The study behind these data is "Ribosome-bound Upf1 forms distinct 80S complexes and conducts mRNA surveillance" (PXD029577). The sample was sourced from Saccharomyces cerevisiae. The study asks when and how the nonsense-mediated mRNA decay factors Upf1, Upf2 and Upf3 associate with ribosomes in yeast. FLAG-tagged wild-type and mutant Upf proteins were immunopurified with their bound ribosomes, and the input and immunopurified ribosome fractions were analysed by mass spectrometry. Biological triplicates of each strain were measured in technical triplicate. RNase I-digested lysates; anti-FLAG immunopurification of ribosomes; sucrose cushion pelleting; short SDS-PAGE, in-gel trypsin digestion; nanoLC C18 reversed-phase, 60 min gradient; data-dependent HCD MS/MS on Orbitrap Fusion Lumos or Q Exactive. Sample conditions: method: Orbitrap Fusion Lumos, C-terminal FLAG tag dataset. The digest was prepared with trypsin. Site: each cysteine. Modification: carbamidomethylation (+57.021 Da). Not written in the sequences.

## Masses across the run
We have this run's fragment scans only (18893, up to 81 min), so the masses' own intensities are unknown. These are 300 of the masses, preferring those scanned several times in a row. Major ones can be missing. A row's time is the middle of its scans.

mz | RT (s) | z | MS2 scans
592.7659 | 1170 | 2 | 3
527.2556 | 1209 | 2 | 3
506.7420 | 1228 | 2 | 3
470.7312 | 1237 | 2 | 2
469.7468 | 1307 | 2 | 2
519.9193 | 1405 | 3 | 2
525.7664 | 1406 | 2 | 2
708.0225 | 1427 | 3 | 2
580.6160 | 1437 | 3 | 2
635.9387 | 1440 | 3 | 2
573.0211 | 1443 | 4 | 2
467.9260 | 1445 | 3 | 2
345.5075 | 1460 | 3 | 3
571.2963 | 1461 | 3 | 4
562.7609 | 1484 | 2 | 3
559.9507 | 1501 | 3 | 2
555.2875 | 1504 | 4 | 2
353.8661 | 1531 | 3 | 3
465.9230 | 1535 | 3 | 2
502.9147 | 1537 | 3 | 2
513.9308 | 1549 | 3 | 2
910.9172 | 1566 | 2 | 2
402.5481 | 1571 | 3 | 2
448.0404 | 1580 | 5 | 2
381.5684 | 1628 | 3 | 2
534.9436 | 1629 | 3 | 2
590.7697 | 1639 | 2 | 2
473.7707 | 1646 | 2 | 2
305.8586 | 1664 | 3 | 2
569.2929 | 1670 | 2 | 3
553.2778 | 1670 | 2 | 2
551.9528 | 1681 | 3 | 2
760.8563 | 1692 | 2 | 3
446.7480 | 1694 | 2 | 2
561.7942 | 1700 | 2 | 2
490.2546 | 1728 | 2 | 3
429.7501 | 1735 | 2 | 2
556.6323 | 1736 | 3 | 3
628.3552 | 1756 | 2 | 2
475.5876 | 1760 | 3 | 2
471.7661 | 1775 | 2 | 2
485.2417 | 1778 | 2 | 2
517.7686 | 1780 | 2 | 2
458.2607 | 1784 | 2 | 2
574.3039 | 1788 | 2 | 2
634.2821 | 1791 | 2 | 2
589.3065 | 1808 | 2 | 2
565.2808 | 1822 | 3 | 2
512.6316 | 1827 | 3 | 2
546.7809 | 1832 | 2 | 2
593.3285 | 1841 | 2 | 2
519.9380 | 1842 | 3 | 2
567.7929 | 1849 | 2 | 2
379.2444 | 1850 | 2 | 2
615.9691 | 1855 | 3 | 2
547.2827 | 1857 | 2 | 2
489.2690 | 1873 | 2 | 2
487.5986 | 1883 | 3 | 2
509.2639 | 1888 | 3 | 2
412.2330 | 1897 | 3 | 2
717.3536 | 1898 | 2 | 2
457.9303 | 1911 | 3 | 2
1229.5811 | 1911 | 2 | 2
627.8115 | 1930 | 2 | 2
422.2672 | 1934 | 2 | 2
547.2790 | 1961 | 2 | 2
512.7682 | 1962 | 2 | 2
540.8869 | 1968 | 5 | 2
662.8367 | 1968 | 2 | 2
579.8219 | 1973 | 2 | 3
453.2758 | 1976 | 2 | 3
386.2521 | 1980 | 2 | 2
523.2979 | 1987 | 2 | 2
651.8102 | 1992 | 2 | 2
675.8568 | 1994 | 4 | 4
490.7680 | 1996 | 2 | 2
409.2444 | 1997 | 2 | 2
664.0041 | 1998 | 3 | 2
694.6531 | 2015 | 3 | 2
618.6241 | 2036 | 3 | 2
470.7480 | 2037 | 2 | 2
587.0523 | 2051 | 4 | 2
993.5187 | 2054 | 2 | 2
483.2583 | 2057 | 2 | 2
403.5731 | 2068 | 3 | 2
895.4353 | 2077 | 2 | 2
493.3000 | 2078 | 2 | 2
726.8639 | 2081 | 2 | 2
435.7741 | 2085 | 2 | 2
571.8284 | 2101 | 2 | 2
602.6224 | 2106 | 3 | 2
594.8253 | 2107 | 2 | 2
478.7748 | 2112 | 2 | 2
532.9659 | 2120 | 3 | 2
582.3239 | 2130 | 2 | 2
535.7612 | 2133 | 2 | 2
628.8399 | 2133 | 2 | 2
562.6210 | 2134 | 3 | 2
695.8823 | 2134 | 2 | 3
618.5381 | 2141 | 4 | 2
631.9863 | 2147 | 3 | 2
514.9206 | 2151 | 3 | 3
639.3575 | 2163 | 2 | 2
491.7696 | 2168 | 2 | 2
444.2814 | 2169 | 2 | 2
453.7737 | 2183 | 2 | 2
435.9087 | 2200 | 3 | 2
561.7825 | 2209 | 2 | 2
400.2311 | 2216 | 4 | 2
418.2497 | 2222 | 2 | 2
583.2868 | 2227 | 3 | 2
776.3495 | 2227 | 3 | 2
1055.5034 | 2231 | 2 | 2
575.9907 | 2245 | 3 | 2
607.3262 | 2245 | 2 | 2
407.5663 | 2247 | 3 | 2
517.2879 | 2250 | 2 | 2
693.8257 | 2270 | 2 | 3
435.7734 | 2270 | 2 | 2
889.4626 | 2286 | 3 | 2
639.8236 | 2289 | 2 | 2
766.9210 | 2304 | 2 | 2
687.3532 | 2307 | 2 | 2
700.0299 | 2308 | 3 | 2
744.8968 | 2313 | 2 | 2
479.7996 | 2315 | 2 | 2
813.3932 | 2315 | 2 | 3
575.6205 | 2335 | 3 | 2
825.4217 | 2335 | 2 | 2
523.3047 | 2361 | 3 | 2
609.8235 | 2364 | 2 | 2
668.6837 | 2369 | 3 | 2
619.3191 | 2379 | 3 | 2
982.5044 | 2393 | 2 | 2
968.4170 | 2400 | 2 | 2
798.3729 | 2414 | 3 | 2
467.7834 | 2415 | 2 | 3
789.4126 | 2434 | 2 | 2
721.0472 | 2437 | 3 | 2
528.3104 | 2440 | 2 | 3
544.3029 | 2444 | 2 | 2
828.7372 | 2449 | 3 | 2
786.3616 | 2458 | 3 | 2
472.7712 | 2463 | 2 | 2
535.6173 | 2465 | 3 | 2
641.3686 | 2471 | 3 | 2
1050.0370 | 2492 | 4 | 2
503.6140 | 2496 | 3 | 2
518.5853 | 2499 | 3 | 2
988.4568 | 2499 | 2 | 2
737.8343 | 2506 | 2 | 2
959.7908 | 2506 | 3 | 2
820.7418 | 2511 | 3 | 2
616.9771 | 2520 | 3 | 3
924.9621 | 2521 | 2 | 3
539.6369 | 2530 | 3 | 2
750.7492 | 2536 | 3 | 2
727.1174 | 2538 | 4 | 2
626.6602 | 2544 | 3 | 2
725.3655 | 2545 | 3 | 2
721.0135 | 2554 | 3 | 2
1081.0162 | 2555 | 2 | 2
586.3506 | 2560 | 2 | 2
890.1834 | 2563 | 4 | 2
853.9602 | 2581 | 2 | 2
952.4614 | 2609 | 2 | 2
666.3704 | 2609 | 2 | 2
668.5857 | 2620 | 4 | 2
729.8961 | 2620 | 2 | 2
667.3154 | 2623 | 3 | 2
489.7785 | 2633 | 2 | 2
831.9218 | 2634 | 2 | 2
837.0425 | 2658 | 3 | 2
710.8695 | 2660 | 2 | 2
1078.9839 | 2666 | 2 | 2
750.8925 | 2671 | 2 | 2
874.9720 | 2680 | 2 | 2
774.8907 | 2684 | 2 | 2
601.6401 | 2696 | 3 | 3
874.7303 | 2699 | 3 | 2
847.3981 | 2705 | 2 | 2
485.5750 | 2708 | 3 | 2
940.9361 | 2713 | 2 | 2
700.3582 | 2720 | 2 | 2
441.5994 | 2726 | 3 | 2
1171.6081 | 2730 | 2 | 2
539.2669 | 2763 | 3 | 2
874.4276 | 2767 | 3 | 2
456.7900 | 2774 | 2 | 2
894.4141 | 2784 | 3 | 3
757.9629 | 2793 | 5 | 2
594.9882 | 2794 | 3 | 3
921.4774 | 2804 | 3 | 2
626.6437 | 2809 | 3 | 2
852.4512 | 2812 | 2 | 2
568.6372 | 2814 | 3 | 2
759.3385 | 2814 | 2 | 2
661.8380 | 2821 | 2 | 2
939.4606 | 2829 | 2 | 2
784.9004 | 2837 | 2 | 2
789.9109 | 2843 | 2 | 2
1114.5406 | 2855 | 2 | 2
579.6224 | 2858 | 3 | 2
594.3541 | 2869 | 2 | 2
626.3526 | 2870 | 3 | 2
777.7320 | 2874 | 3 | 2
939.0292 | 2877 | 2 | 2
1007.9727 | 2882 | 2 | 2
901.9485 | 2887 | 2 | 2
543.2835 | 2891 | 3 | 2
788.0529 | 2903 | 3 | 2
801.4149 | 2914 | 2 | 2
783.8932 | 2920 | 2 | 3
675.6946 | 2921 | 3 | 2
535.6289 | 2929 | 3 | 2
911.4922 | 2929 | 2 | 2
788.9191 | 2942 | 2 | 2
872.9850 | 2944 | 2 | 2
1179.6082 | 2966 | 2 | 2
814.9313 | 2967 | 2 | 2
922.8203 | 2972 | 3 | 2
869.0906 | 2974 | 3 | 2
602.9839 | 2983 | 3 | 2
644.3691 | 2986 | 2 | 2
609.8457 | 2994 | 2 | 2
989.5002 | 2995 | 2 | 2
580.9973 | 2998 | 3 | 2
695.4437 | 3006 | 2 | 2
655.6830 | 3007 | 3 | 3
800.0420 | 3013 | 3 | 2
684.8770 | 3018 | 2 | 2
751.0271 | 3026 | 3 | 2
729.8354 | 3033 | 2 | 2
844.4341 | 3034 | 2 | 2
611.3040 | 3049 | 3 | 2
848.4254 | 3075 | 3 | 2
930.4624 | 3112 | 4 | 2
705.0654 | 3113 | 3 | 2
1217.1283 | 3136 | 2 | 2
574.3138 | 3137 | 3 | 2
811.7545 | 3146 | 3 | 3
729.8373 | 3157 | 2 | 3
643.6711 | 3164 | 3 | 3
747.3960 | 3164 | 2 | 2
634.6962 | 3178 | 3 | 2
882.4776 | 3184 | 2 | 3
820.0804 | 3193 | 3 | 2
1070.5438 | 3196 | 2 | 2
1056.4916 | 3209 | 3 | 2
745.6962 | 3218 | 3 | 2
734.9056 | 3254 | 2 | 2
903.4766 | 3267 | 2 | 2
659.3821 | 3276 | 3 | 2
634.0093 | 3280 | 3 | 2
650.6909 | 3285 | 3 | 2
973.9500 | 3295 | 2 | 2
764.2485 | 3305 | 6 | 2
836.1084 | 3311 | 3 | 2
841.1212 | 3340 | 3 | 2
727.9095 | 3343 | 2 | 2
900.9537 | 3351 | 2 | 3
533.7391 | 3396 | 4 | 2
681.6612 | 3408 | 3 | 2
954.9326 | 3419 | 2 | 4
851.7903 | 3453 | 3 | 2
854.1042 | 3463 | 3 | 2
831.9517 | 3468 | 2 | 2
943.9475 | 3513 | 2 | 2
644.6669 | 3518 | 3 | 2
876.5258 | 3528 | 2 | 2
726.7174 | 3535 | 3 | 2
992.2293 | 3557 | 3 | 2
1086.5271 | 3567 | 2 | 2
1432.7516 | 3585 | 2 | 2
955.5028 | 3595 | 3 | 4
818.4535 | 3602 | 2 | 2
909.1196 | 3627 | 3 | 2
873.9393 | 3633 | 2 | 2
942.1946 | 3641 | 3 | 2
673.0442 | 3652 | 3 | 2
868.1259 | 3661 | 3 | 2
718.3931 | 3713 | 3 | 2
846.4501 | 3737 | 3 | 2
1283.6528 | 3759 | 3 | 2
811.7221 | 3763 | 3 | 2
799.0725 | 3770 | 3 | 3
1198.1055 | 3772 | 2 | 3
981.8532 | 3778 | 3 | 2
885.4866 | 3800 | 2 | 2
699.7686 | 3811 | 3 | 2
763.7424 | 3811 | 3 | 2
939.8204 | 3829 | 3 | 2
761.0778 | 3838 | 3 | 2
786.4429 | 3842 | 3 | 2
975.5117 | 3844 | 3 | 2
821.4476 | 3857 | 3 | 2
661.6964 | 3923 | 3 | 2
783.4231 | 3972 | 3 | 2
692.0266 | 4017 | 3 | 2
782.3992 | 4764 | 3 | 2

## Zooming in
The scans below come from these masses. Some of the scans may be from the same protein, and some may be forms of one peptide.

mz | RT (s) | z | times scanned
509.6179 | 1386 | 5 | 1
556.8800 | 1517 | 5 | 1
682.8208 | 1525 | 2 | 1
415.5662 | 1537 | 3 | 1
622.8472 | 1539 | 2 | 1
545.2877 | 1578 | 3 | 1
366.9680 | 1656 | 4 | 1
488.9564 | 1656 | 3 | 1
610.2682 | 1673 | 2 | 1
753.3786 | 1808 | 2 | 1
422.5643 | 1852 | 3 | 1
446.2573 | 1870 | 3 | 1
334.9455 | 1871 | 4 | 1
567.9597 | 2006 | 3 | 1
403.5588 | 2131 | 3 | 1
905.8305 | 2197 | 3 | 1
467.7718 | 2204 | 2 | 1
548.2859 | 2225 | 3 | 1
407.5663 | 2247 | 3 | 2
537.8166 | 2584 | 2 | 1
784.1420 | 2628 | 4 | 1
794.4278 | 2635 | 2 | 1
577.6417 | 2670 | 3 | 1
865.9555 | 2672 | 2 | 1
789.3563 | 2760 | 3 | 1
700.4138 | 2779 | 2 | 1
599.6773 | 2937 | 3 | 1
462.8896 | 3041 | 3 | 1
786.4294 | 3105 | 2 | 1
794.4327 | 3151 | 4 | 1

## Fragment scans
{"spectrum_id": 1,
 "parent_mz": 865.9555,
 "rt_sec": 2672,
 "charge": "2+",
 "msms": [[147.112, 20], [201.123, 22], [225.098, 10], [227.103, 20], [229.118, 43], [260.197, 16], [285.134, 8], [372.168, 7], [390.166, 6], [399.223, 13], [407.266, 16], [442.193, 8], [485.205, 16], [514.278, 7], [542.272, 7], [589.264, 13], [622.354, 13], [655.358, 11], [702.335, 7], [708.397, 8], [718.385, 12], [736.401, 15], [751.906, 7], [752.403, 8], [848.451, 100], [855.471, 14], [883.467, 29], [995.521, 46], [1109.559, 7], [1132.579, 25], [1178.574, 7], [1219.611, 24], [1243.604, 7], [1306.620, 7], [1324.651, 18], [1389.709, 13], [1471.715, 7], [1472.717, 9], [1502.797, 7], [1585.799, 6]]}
Likeliest peptide: VELGLSHFPESQFLK (confident)
From: Enhancer of translation termination 1 (ETT1, Q08421)
Matched peaks: 147.112 y1, 260.197 y2, 407.266 y3, 622.354 y5, 848.451 y7, 995.521 y8, 1132.579 y9, 1219.611 y10, 1389.709 y12, 1502.797 y13, 751.906 y13^2, 229.118 b2, 399.223 b4, 736.401 b7, 883.467 b8, 1109.559 b10, 1324.651 b12, 1471.715 b13, 718.385 b7-H2O, 1178.574 b11-H2O, 201.123 a2, 855.471 a8, 225.098 int SH, 227.103 int PE, 285.134 int HF, 372.168 int SHF, 442.193 int PESQ, 589.264 int PESQF, 752.403 y13^2 13C, 1472.717 b13 13C

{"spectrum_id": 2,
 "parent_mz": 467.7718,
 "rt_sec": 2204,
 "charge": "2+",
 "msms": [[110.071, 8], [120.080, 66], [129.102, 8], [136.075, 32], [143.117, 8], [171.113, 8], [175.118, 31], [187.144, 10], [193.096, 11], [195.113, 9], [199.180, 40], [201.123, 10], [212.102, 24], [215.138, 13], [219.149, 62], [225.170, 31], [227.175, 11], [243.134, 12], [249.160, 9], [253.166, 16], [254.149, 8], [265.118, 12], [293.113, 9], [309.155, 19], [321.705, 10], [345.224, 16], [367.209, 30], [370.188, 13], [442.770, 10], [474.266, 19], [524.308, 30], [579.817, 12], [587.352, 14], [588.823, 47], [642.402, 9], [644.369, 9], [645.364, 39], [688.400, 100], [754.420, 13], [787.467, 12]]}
Likeliest peptide: FVTLEGIR (confident)
From: MIOREX complex component 1 (MRX1, P40050)
Matched peaks: 175.118 y1, 345.224 y3, 474.266 y4, 587.352 y5, 688.400 y6, 787.467 y7, 219.149 a2, 120.080 F immonium

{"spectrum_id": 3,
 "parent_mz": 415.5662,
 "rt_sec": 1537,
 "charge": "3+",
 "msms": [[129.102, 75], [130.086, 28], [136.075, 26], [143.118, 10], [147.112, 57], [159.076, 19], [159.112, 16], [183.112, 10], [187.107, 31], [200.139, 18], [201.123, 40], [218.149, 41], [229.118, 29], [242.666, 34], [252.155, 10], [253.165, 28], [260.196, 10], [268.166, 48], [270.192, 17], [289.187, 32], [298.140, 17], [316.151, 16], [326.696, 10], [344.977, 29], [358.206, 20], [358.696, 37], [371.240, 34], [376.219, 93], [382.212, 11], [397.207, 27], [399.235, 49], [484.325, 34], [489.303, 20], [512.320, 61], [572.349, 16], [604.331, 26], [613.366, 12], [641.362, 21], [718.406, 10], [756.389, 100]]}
Likeliest peptide: LREIEDLSAAK (confident)
From: PAB1-binding protein 2 (PBP2, P38151)
Matched peaks: 147.112 y1, 218.149 y2, 289.187 y3, 376.219 y4, 489.303 y5, 604.331 y6, 270.192 b2, 399.235 b3, 512.320 b4, 641.362 b5, 756.389 b6, 129.102 y1-H2O, 130.086 y1-NH3, 200.139 y2-H2O, 201.123 y2-NH3, 358.206 y4-H2O, 253.165 b2-NH3, 382.212 b3-NH3, 371.240 a3, 484.325 a4, 613.366 a5, 159.076 int SA, 229.118 int DL, 298.140 int DLS-H2O, 316.151 int DLS

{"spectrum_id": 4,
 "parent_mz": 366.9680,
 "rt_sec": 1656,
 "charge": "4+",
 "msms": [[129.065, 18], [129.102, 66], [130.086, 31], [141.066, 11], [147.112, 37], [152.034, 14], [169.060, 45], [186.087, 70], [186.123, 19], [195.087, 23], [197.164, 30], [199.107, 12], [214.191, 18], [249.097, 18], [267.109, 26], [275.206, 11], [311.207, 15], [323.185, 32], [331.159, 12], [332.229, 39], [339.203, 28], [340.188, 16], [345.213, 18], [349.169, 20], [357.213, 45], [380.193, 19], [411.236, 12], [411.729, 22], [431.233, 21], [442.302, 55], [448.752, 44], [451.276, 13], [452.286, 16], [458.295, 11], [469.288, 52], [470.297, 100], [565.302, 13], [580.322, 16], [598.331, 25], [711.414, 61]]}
Likeliest peptide: KLDLVGQLEHGKK (confident)
From: Enhancer of translation termination 1 (ETT1, Q08421)
Matched peaks: 147.112 y1, 275.206 y2, 332.229 y3, 469.288 y4, 598.331 y5, 711.414 y6, 448.752 y8^2, 357.213 b3, 470.297 b4, 129.102 y1-H2O, 130.086 y1-NH3, 451.276 y4-H2O, 580.322 y5-H2O, 411.236 y7-H2O^2, 411.729 y7-NH3^2, 339.203 b3-H2O, 340.188 b3-NH3, 452.286 b4-H2O, 214.191 a2, 442.302 a4, 186.087 int GQ, 186.123 int GK, 195.087 int HG, 249.097 int EH-H2O, 267.109 int EH, 323.185 int HGK, 380.193 int LEH

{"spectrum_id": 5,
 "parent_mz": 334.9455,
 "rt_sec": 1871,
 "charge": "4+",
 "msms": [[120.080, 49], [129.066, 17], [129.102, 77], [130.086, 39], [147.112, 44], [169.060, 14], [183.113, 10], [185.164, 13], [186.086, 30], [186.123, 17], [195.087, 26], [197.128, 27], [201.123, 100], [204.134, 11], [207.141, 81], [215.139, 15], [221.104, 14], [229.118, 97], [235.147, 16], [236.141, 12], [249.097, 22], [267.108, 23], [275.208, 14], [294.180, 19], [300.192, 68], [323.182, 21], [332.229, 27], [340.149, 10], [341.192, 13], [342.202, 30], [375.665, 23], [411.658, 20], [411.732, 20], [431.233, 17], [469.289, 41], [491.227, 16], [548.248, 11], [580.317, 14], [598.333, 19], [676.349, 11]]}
Against scan 4, the neutral mass is about 128.09 Da lighter. Shared peaks include scan 4's y1, y2, y3, y4 and y5. Shifted by that mass: scan 4's b3 to 229.118 (b2 here), b4 to 342.202 (b3 here).
Likeliest peptide: LDLVGQLEHGKK (confident)
From: Enhancer of translation termination 1 (ETT1, Q08421)
Matched peaks: 147.112 y1, 275.208 y2, 332.229 y3, 469.289 y4, 235.147 y4^2, 598.333 y5, 229.118 b2, 342.202 b3, 129.102 y1-H2O, 130.086 y1-NH3, 580.317 y5-H2O, 411.732 y7-NH3^2, 201.123 a2, 186.086 int GQ, 186.123 int GK, 195.087 int HG, 249.097 int EH-H2O, 267.108 int EH, 323.182 int HGK

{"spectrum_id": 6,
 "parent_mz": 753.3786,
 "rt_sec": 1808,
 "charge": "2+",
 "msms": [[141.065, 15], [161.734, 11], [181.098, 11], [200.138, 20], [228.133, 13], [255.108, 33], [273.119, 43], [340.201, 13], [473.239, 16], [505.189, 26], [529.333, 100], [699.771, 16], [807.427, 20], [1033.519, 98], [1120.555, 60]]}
Likeliest peptide: GTNISPEYDPTLAK (fairly confident)
From: Urea amidolyase (DUR1,2, P32528)
Matched peaks: 529.333 y5, 807.427 y7, 1033.519 y9, 1120.555 y10, 273.119 b3, 473.239 b5, 200.138 y2-H2O, 141.065 b2-H2O, 255.108 b3-H2O, 228.133 int NI

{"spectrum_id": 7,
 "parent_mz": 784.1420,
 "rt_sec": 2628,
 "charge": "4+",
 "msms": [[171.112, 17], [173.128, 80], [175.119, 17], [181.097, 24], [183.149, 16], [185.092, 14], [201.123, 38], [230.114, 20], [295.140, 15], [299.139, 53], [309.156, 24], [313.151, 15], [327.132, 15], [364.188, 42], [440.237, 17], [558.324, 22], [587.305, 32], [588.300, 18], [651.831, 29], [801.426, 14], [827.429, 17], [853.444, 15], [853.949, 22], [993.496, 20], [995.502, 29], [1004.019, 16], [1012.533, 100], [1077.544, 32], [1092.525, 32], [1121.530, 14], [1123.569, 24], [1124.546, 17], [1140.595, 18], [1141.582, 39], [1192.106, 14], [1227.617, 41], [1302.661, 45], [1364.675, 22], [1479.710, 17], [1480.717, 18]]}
Likeliest peptide: SIYYQPTQFNSVLIDHSQPNTIFHQR (fairly confident)
From: PAB1-binding protein 2 (PBP2, P38151)
Matched peaks: 175.119 y1, 440.237 y3, 587.305 y4, 801.426 y6, 1012.533 y8, 1140.595 y9, 1227.617 y10, 1364.675 y11, 1479.710 y12, 853.444 y14^2, 201.123 b2, 364.188 b3, 995.502 y8-NH3, 1123.569 y9-NH3, 173.128 a2, 230.114 int TQ, 295.140 int SQP-H2O, 299.139 int YY-CO, 313.151 int SQP, 327.132 int YY, 853.949 y14^2 13C, 1480.717 y12 13C

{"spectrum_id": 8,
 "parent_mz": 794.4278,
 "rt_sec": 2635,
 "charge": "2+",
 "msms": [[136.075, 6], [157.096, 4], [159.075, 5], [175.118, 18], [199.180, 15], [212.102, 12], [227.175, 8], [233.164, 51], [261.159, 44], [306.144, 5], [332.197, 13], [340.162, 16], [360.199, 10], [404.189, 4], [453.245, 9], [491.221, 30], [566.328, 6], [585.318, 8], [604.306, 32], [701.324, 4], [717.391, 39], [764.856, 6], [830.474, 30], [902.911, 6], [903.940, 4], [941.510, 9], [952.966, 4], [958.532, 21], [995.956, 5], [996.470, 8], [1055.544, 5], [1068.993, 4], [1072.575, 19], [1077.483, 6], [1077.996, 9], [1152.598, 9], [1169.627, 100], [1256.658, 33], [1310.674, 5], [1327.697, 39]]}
Likeliest peptide: LFASPNQLLLSNDR (confident)
From: PAB1-binding protein 2 (PBP2, P38151)
Matched peaks: 175.118 y1, 404.189 y3, 491.221 y4, 604.306 y5, 717.391 y6, 830.474 y7, 958.532 y8, 1072.575 y9, 1169.627 y10, 585.318 y10^2, 1256.658 y11, 1327.697 y12, 261.159 b2, 332.197 b3, 941.510 y8-NH3, 1055.544 y9-NH3, 1152.598 y10-NH3, 1310.674 y12-NH3, 233.164 a2, 159.075 int AS, 199.180 int LL-CO, 212.102 int PN, 227.175 int LL, 306.144 int FAS, 340.162 int PNQ, 453.245 int PNQL, 566.328 int PNQLL

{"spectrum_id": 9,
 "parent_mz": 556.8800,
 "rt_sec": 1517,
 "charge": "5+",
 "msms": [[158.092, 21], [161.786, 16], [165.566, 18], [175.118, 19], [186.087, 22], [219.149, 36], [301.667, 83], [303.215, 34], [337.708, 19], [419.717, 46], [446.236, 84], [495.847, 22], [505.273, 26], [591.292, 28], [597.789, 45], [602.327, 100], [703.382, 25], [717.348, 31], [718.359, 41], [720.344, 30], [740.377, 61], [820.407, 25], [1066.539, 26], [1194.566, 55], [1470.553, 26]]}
Likeliest peptide: IANANANTSSNSLSLKPEFTHHPSSR (tentative)
From: Lysophospholipase NTE1 (NTE1, Q04958), if the peptide is right
Matched peaks: 175.118 y1, 446.236 y4, 720.344 y6, 1194.566 y10, 597.789 y10^2, 158.092 y1-NH3

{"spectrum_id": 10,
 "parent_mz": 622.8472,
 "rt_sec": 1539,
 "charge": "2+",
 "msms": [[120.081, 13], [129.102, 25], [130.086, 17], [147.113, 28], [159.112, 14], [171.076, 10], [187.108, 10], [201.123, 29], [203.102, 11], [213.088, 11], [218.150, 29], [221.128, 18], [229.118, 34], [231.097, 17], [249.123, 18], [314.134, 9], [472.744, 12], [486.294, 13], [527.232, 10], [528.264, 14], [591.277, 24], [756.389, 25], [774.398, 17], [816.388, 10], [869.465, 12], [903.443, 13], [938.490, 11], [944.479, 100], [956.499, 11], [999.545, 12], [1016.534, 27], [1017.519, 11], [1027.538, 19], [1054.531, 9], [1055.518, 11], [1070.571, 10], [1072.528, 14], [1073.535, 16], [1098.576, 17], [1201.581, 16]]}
The same neutral mass as scan 3, at another charge and at about the same time. Shared peaks include that scan's b6, y1 and y2.
Likeliest peptide: LREIEDLSAAK (confident)
From: PAB1-binding protein 2 (PBP2, P38151)
Matched peaks: 147.113 y1, 218.150 y2, 756.389 b6, 869.465 b7, 956.499 b8, 1027.538 b9, 1098.576 b10, 129.102 y1-H2O, 130.086 y1-NH3, 201.123 y2-NH3, 938.490 b8-H2O, 999.545 a9

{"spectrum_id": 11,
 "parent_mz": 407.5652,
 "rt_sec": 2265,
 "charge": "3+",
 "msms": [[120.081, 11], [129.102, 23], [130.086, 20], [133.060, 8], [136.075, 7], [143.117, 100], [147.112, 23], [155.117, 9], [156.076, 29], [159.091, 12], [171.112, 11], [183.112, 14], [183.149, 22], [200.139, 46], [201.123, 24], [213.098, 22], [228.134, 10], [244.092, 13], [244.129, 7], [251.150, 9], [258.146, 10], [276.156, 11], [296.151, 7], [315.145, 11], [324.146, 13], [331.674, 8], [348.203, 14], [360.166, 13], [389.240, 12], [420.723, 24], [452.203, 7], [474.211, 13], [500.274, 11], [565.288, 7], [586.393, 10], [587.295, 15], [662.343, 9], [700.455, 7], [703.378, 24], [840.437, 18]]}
Likeliest peptide: GLPLHWQLEK (confident)
From: Urea amidolyase (DUR1,2, P32528)
Matched peaks: 147.112 y1, 276.156 y2, 389.240 y3, 703.378 y5, 840.437 y6, 420.723 y6^2, 171.112 b2, 129.102 y1-H2O, 130.086 y1-NH3, 258.146 y2-H2O, 500.274 y4-NH3, 143.117 a2, 251.150 int LH, 296.151 int HW-CO, 315.145 int WQ, 324.146 int HW, 348.203 int PLH, 452.203 int HWQ, 565.288 int LHWQ, 662.343 int PLHWQ, 159.091 W immonium

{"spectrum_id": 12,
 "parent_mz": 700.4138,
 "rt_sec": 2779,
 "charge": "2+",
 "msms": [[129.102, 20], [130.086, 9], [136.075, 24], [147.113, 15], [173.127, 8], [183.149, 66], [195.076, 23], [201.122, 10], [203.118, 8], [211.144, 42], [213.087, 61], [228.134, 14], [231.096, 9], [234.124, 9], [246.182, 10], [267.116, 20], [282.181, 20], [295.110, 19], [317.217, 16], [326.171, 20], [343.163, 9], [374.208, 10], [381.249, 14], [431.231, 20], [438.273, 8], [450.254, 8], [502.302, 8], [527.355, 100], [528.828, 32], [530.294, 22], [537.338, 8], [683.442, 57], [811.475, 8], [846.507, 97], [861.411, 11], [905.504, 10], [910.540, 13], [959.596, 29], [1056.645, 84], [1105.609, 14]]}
Likeliest peptide: ETLPLYGVPIAVK (confident)
From: Urea amidolyase (DUR1,2, P32528)
Matched peaks: 147.113 y1, 246.182 y2, 317.217 y3, 527.355 y5, 683.442 y7, 846.507 y8, 959.596 y9, 1056.645 y10, 528.828 y10^2, 231.096 b2, 129.102 y1-H2O, 130.086 y1-NH3, 213.087 b2-H2O, 326.171 b3-H2O, 183.149 int LP-CO, 211.144 int LP, 282.181 int PIA, 374.208 int PLY, 381.249 int VPIA, 431.231 int PLYG, 530.294 int PLYGV, 136.075 Y immonium

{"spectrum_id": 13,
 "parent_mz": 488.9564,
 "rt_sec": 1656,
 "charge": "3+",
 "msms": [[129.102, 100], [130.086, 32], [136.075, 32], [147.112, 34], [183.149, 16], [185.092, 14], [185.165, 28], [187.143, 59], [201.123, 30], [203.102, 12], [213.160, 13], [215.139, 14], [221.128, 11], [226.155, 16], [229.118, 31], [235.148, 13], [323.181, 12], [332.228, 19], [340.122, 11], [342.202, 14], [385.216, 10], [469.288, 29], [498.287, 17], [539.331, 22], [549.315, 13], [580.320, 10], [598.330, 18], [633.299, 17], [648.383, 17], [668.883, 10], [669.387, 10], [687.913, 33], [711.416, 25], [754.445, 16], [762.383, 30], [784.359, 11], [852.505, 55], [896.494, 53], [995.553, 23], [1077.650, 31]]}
The same neutral mass as scan 4, at another charge and at about the same time. Shared peaks include scan 4's y1, y3, y4, y5 and y6.
Likeliest peptide: KLDLVGQLEHGKK (confident)
From: Enhancer of translation termination 1 (ETT1, Q08421)
Matched peaks: 147.112 y1, 332.228 y3, 469.288 y4, 235.148 y4^2, 598.330 y5, 711.416 y6, 896.494 y8, 995.553 y9, 498.287 y9^2, 668.883 y12^2, 754.445 b7, 129.102 y1-H2O, 130.086 y1-NH3, 580.320 y5-H2O, 323.181 int HGK, 342.202 int LDL, 669.387 y12^2 13C

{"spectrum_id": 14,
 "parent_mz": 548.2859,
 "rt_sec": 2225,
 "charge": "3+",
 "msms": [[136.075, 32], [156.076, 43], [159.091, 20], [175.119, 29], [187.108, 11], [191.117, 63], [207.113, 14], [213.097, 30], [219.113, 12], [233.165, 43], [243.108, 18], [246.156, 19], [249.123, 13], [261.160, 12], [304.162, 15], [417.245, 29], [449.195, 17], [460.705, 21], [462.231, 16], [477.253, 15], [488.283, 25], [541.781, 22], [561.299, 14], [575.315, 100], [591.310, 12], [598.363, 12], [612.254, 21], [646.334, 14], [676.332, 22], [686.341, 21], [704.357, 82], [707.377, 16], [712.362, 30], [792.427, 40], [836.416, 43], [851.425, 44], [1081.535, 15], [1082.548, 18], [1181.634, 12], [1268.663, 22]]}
Likeliest peptide: KKDVSSFFESAIER (confident)
From: Enhancer of translation termination 1 (ETT1, Q08421)
Matched peaks: 175.119 y1, 304.162 y2, 417.245 y3, 488.283 y4, 575.315 y5, 704.357 y6, 851.425 y7, 792.427 b7, 686.341 y6-H2O

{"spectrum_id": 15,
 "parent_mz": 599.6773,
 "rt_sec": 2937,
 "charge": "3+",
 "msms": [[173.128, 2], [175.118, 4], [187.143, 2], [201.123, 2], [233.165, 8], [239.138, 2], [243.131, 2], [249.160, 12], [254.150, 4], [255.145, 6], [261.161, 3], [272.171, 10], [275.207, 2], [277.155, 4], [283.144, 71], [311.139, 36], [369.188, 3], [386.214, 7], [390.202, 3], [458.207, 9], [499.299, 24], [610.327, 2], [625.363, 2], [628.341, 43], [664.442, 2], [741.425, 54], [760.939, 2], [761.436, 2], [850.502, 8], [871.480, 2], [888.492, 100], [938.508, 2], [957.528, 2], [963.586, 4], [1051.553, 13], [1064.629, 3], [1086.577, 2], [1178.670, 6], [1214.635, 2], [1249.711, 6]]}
Likeliest peptide: IYASIANTLGELYLKK (fairly confident)
From: Enhancer of translation termination 1 (ETT1, Q08421)
Matched peaks: 275.207 y2, 664.442 y5, 850.502 y7, 963.586 y8, 1064.629 y9, 1178.670 y10, 1249.711 y11, 625.363 y11^2, 760.939 y14^2, 277.155 b2, 249.160 a2, 761.436 y14^2 13C

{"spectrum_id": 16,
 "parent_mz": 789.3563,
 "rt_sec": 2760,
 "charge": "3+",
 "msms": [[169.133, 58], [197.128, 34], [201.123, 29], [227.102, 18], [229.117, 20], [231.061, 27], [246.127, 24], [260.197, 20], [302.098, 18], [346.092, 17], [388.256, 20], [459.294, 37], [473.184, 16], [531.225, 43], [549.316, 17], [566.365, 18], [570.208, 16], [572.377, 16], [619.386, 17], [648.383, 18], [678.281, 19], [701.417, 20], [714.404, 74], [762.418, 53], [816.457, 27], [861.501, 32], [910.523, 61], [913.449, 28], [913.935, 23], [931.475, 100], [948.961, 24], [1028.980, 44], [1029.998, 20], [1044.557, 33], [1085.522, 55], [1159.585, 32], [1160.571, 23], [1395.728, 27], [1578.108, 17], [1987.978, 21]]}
Likeliest peptide: SQM[Oxidation]SVELDDDADLDDELAQLK (confident)
From: Enhancer of translation termination 1 (ETT1, Q08421)
Matched peaks: 260.197 y2, 388.256 y3, 459.294 y4, 572.377 y5, 701.417 y6, 931.475 y8, 1044.557 y9, 1159.585 y10, 678.281 b6, 531.225 b5-H2O, 302.098 int DDA
Probably mixed in: HLAGGLVNVLNGANQPVPEDLIK, 3+, precursor 790.10. Ions: 549.316 b6, 648.383 b7, 714.404 y6, 861.501 b9, 910.523 y8

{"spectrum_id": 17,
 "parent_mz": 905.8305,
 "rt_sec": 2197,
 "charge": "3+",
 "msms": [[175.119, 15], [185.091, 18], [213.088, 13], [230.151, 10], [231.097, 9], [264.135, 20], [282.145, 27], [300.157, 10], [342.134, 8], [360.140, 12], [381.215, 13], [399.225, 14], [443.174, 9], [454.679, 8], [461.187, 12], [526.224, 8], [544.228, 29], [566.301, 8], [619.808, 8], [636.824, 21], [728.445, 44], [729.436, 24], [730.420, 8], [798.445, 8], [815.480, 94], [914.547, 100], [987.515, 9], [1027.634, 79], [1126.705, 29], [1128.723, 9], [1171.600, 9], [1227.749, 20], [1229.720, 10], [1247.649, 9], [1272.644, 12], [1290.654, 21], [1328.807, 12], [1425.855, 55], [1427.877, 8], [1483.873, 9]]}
Likeliest peptide: [Acetyl]-STETTKPSITTTPTTVLVSPNTLKR (confident)
From: PAB1-binding protein 2 (PBP2, P38151)
Matched peaks: 175.119 y1, 728.445 y6, 815.480 y7, 914.547 y8, 1027.634 y9, 1126.705 y10, 1227.749 y11, 1328.807 y12, 1425.855 y13, 231.097 b2, 360.140 b3, 461.187 b4, 987.515 b9, 1290.654 b12, 798.445 y7-NH3, 213.088 b2-H2O, 342.134 b3-H2O, 443.174 b4-H2O, 544.228 b5-H2O, 1171.600 b11-H2O, 1272.644 b12-H2O, 636.824 b12-H2O^2, 185.091 int PS, 230.151 int TK, 282.145 int TTP-H2O, 300.157 int TTP, 399.225 int PSIT

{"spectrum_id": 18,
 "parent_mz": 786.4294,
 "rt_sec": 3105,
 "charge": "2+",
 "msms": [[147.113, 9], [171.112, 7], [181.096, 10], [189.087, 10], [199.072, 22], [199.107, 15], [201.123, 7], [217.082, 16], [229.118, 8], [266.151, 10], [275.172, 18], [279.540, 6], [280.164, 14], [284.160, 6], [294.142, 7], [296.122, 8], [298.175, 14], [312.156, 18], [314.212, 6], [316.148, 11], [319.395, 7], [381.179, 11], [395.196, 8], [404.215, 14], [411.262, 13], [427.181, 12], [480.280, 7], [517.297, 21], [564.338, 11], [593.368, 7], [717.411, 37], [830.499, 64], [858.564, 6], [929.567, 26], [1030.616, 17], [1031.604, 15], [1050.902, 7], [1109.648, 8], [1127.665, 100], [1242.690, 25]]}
Likeliest peptide: ESLDPTVISIIEGAK (confident)
From: Urea amidolyase (DUR1,2, P32528)
Matched peaks: 147.113 y1, 275.172 y3, 404.215 y4, 517.297 y5, 717.411 y7, 830.499 y8, 929.567 y9, 1030.616 y10, 1127.665 y11, 564.338 y11^2, 1242.690 y12, 217.082 b2, 201.123 y2-NH3, 1109.648 y11-H2O, 199.072 b2-H2O, 312.156 b3-H2O, 427.181 b4-H2O, 189.087 a2, 171.112 int PT-CO, 181.096 int PT-H2O, 199.107 int PT, 229.118 int LD, 280.164 int PTV-H2O, 298.175 int PTV, 316.148 int SLD, 411.262 int PTVI

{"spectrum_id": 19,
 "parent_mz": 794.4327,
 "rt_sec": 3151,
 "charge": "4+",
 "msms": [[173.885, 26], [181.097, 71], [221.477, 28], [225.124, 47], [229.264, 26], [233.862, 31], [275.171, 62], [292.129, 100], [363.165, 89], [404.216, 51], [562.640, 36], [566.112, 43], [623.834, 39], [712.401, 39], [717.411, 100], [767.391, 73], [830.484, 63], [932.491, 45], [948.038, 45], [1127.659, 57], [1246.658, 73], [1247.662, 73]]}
Compared with scan 18, this peptide measures about 1602.86 Da heavier. Shared peaks include that scan's y3, y4, y7, y8 and y11.
Likeliest peptide: YQAIQSFLDSKPPKESLDPTVISIIEGAK (fairly confident)
From: Urea amidolyase (DUR1,2, P32528)
Matched peaks: 275.171 y3, 404.216 y4, 717.411 y7, 830.484 y8, 1127.659 y11, 292.129 b2, 363.165 b3

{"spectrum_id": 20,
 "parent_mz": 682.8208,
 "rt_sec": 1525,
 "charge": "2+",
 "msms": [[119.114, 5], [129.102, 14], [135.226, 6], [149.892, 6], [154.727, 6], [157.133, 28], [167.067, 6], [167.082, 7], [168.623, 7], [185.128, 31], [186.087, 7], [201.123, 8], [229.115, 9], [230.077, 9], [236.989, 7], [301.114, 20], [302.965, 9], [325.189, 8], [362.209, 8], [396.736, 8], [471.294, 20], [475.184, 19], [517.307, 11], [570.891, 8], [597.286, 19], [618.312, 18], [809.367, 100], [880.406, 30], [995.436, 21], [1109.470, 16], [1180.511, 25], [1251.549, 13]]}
Likeliest peptide: IAANDAPDFDSTK (confident)
From: Urea amidolyase (DUR1,2, P32528)
Matched peaks: 597.286 y5, 809.367 y7, 880.406 y8, 995.436 y9, 1109.470 y10, 1180.511 y11, 1251.549 y12, 185.128 b2, 129.102 y1-H2O, 157.133 a2, 186.087 int AN, 230.077 int ND, 301.114 int AND, 475.184 int PDFD

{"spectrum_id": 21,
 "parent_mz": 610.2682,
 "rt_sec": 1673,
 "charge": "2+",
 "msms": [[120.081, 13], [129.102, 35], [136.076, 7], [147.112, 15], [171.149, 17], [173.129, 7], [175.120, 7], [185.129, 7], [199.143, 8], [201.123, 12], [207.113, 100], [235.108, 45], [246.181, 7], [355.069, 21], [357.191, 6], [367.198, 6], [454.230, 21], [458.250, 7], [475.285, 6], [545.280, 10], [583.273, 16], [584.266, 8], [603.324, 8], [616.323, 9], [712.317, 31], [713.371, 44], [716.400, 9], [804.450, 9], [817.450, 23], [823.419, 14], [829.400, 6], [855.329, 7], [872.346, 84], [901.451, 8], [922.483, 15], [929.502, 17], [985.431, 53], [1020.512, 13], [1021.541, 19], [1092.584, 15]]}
Likeliest peptide: SFICEESGYK (confident)
From: Urea amidolyase (DUR1,2, P32528)
Matched peaks: 147.112 y1, 367.198 y3, 454.230 y4, 583.273 y5, 712.317 y6, 872.346 y7, 985.431 y8, 235.108 b2, 129.102 y1-H2O, 207.113 a2, 120.081 F immonium, 136.076 Y immonium

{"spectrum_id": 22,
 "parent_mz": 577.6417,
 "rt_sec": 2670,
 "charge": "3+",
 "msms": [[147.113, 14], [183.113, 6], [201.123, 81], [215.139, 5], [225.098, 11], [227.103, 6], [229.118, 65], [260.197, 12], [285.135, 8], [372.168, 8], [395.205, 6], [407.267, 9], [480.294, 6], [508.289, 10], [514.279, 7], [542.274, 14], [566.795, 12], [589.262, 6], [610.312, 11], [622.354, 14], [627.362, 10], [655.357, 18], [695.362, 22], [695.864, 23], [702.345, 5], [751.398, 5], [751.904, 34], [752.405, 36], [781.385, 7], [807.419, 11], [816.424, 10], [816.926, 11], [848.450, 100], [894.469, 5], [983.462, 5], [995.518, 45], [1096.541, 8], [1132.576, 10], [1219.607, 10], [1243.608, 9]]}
Same neutral mass as scan 1, in a different charge state and at about the same time. The peaks in common include scan 1's y2, y3, y5, y7, y8, y9, y10 and y13^2.
Likeliest peptide: VELGLSHFPESQFLK (confident)
From: Enhancer of translation termination 1 (ETT1, Q08421)
Matched peaks: 147.113 y1, 260.197 y2, 407.267 y3, 622.354 y5, 751.398 y6, 848.450 y7, 995.518 y8, 1132.576 y9, 566.795 y9^2, 1219.607 y10, 610.312 y10^2, 695.362 y12^2, 751.904 y13^2, 816.424 y14^2, 229.118 b2, 807.419 y14-H2O^2, 201.123 a2, 225.098 int SH, 227.103 int PE, 285.135 int HF, 372.168 int SHF, 395.205 int GLSH, 589.262 int PESQF, 702.345 int PESQFL, 695.864 y12^2 13C, 752.405 y13^2 13C, 816.926 y14^2 13C

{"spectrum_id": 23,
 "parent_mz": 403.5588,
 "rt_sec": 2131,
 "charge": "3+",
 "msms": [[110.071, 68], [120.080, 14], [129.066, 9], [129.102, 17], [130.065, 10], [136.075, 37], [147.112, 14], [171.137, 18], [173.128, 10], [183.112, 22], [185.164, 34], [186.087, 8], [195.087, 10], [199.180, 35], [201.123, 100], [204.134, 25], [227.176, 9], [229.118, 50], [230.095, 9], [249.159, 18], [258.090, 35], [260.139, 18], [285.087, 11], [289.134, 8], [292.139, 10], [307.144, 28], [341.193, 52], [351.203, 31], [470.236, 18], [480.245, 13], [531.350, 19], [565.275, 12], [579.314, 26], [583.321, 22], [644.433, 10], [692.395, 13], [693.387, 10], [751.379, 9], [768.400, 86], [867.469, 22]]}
Relative to scan 5, the neutral mass is about 128.10 Da lighter. The peaks in common include scan 5's b2 and y1. Moved by the same mass: that scan's y3 to 204.134 (y2 here), y4 to 341.193 (y3 here), y5 to 470.236 (y4 here).
Likeliest peptide: LDLVGQLEHGK (confident)
From: Enhancer of translation termination 1 (ETT1, Q08421)
Matched peaks: 147.112 y1, 204.134 y2, 341.193 y3, 470.236 y4, 583.321 y5, 768.400 y7, 867.469 y8, 229.118 b2, 129.102 y1-H2O, 751.379 y7-NH3, 201.123 a2, 186.087 int GQ, 195.087 int HG, 110.071 H immonium
Probably mixed in: LLVEFGK, 2+, precursor 403.24. Ions: 227.176 b2, 351.203 y3, 480.245 y4, 579.314 y5, 692.395 y6

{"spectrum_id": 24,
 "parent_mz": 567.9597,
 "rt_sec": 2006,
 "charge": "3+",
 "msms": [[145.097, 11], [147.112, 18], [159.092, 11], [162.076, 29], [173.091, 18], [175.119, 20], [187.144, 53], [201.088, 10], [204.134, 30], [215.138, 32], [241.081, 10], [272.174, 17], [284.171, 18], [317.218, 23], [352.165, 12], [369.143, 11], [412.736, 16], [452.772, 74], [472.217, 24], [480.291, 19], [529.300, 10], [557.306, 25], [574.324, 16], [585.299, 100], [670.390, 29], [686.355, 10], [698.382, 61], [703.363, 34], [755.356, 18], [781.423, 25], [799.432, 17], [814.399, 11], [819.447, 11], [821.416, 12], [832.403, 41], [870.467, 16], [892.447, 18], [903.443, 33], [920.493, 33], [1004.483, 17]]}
Likeliest peptide: ERDALLTAEEEQLGK (confident)
From: Protein LSO2 (LSO2, Q3E772)
Matched peaks: 147.112 y1, 204.134 y2, 317.218 y3, 574.324 y5, 703.363 y6, 832.403 y7, 903.443 y8, 1004.483 y9, 472.217 b4, 585.299 b5, 698.382 b6, 799.432 b7, 870.467 b8, 814.399 y7-H2O, 781.423 b7-H2O, 557.306 a5, 670.390 a6, 145.097 int TA-CO, 173.091 int TA, 187.144 int LT-CO, 201.088 int AE, 215.138 int LT

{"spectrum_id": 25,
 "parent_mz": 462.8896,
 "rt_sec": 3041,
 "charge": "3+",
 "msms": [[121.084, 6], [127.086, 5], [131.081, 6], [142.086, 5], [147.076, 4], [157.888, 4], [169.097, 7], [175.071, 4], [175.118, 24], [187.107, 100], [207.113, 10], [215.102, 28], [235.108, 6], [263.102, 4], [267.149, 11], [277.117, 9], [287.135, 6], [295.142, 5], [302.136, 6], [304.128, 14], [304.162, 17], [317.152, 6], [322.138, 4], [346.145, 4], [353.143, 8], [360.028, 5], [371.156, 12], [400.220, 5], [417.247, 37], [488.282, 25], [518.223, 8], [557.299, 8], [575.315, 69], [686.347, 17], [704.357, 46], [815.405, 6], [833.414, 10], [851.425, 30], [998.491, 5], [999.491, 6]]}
Compared with scan 14, the neutral mass is about 256.19 Da lighter. Recurring here: scan 14's y1, y2, y3, y4, y5, y6 and y7.
Likeliest peptide: DVSSFFESAIER (confident)
From: Enhancer of translation termination 1 (ETT1, Q08421)
Matched peaks: 175.118 y1, 304.162 y2, 417.247 y3, 488.282 y4, 575.315 y5, 704.357 y6, 851.425 y7, 998.491 y8, 215.102 b2, 302.136 b3, 287.135 y2-NH3, 400.220 y3-NH3, 557.299 y5-H2O, 686.347 y6-H2O, 833.414 y7-H2O, 371.156 b4-H2O, 518.223 b5-H2O, 187.107 a2, 147.076 int SS-CO, 175.071 int SS, 207.113 int SF-CO, 235.108 int SF, 267.149 int FF-CO, 277.117 int FE, 295.142 int FF, 304.128 int SSF-H2O, 322.138 int SSF

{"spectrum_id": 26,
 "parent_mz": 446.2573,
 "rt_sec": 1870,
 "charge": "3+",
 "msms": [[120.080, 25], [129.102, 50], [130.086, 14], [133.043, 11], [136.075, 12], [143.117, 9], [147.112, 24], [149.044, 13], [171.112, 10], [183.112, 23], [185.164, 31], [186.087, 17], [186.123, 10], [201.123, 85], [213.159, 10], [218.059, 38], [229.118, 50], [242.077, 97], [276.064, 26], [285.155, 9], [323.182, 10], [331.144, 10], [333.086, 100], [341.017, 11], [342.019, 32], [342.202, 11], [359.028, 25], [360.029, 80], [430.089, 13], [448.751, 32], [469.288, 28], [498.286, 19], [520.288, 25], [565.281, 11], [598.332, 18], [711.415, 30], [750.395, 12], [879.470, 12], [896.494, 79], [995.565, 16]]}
The same neutral mass as scan 5, in a different charge state and at about the same time. Shared peaks include scan 5's b2, b3, y1, y4 and y5.
Likeliest peptide: LDLVGQLEHGKK (confident)
From: Enhancer of translation termination 1 (ETT1, Q08421)
Matched peaks: 147.112 y1, 469.288 y4, 598.332 y5, 711.415 y6, 896.494 y8, 448.751 y8^2, 995.565 y9, 229.118 b2, 342.202 b3, 498.286 b5, 129.102 y1-H2O, 130.086 y1-NH3, 879.470 y8-NH3, 201.123 a2, 285.155 int VGQ, 323.182 int HGK

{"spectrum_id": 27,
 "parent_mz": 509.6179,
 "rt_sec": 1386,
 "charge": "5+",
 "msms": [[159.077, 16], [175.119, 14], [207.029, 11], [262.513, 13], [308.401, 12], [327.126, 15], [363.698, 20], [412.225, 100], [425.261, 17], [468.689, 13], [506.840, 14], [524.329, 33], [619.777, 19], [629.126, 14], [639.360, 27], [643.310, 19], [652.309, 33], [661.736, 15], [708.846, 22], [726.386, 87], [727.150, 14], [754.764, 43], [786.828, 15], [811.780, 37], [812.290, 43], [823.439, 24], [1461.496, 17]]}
Likeliest peptide: DADSHSDNDHDSPDNVPSDVHLR (fairly confident)
From: PAB1-binding protein 2 (PBP2, P38151)
Matched peaks: 175.119 y1, 425.261 y3, 524.329 y4, 639.360 y5, 726.386 y6, 363.698 y6^2, 823.439 y7, 412.225 y7^2, 754.764 b14^2, 811.780 b15^2, 159.077 a2

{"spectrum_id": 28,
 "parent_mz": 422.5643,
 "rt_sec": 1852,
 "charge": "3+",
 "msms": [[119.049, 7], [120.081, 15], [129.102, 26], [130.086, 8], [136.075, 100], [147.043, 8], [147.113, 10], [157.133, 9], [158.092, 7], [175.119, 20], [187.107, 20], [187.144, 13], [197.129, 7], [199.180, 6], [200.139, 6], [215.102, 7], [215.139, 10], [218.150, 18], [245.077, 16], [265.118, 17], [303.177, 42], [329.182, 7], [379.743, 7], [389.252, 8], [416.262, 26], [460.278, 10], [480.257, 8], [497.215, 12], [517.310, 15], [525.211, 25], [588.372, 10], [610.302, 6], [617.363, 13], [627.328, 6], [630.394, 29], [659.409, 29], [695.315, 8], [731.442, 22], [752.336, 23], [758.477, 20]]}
Likeliest peptide: YEDVVAKLEAK with an M+1 precursor (fairly confident)
From: Large ribosomal subunit protein uL13A (RPL16A, P26784)
Matched peaks: 147.113 y1, 218.150 y2, 460.278 y4, 588.372 y5, 659.409 y6, 758.477 y7, 379.743 y7^2, 129.102 y1-H2O, 130.086 y1-NH3, 200.139 y2-H2O, 329.182 y3-H2O, 265.118 a2, 136.075 Y immonium

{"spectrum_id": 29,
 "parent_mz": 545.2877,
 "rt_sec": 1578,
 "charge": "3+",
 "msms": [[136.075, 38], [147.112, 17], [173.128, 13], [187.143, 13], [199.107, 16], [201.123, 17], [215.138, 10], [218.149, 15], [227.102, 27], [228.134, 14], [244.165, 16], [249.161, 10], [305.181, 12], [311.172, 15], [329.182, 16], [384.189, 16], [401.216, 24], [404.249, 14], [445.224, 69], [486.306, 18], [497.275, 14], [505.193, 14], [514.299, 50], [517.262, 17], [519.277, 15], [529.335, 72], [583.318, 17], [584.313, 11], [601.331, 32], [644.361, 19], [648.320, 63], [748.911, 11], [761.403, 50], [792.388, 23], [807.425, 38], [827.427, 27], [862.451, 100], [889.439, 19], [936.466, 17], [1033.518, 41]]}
Compared with scan 6, this peptide measures about 128.10 Da heavier. Shared peaks include scan 6's y5, y7 and y9. Shifted by that mass: that scan's b3 to 401.216 (b4 here), b5 to 601.331 (b6 here).
Likeliest peptide: KGTNISPEYDPTLAK (confident)
From: Urea amidolyase (DUR1,2, P32528)
Matched peaks: 147.112 y1, 218.149 y2, 529.335 y5, 644.361 y6, 807.425 y7, 936.466 y8, 1033.518 y9, 517.262 y9^2, 401.216 b4, 514.299 b5, 601.331 b6, 827.427 b8, 201.123 y2-NH3, 384.189 b4-NH3, 497.275 b5-NH3, 583.318 b6-H2O, 486.306 a5, 187.143 int TL-CO, 199.107 int PT, 215.138 int TL, 227.102 int PE, 228.134 int NI, 311.172 int TNI-H2O, 329.182 int TNI, 505.193 int PEYD, 136.075 Y immonium

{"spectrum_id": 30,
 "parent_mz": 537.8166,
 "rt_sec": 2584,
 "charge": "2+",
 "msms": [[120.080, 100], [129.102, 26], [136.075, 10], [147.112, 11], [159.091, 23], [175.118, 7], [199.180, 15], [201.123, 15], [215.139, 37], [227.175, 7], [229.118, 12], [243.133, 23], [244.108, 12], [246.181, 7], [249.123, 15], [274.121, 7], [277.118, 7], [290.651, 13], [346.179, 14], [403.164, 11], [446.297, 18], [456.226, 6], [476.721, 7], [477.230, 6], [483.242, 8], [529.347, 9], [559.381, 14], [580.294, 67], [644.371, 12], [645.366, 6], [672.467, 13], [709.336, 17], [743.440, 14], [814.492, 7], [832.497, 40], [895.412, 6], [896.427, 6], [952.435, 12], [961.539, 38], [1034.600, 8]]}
Likeliest peptide: IECLISLVK (confident)
From: Urea amidolyase (DUR1,2, P32528)
Matched peaks: 147.112 y1, 246.181 y2, 446.297 y4, 559.381 y5, 672.467 y6, 832.497 y7, 961.539 y8, 243.133 b2, 403.164 b3, 129.102 y1-H2O, 814.492 y7-H2O, 215.139 a2
Probably mixed in: VELKDSVFEFGWEPHGNR, 4+, precursor 537.26. Ions: 175.118 y1, 229.118 b2, 483.242 y4, 580.294 y5, 709.336 y6, 895.412 y7, 952.435 y8

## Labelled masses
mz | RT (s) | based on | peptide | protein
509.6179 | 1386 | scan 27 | DADSHSDNDHDSPDNVPSDVHLR | PBP2
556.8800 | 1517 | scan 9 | IANANANTSSNSLSLKPEFTHHPSSR (uncertain) | NTE1, if the peptide is right
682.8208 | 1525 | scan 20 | IAANDAPDFDSTK | DUR1,2
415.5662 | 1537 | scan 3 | LREIEDLSAAK | PBP2
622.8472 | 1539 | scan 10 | LREIEDLSAAK | PBP2
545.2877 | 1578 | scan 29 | KGTNISPEYDPTLAK | DUR1,2
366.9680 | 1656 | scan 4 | KLDLVGQLEHGKK | ETT1
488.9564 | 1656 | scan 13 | KLDLVGQLEHGKK | ETT1
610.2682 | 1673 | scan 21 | SFICEESGYK | DUR1,2
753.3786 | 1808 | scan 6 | GTNISPEYDPTLAK | DUR1,2
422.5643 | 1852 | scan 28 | YEDVVAKLEAK with an M+1 precursor | RPL16A
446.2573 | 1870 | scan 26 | LDLVGQLEHGKK | ETT1
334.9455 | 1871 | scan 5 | LDLVGQLEHGKK | ETT1
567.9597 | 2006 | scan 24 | ERDALLTAEEEQLGK | LSO2
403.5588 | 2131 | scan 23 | LDLVGQLEHGK | ETT1
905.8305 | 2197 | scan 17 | [Acetyl]-STETTKPSITTTPTTVLVSPNTLKR | PBP2
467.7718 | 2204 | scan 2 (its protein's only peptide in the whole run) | FVTLEGIR | MRX1 (rests on one peptide)
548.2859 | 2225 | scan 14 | KKDVSSFFESAIER | ETT1
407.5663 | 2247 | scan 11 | GLPLHWQLEK | DUR1,2
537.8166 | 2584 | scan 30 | IECLISLVK | DUR1,2
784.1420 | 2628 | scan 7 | SIYYQPTQFNSVLIDHSQPNTIFHQR | PBP2
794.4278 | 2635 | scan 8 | LFASPNQLLLSNDR | PBP2
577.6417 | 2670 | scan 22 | VELGLSHFPESQFLK | ETT1
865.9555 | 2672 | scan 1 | VELGLSHFPESQFLK | ETT1
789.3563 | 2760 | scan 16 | SQM[Oxidation]SVELDDDADLDDELAQLK | ETT1
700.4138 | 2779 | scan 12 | ETLPLYGVPIAVK | DUR1,2
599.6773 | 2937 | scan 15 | IYASIANTLGELYLKK | ETT1
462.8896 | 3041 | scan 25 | DVSSFFESAIER | ETT1
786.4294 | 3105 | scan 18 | ESLDPTVISIIEGAK | DUR1,2
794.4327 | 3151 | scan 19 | YQAIQSFLDSKPPKESLDPTVISIIEGAK | DUR1,2

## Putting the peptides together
- Scans 1, 4, 5, 13, 14, 15, 16, 22, 23, 25 and 26: 8 peptides of Enhancer of translation termination 1 (ETT1, Q08421). These scans cover residues 38-58, 130-158, 185-197 and 288-303 of its 412 residues.
- Scans 3, 7, 8, 10, 17 and 27: 5 peptides of PAB1-binding protein 2 (PBP2, P38151). These scans cover residues 2-26, 48-70, 171-195 and 232-257 of its 413 residues.
- Scans 6, 11, 12, 18, 19, 20, 21, 29 and 30: 9 peptides of Urea amidolyase (DUR1,2, P32528). These scans cover residues 75-87, 322-350, 504-513, 593-602, 946-958, 1003-1017 and 1463-1471 of its 1835 residues.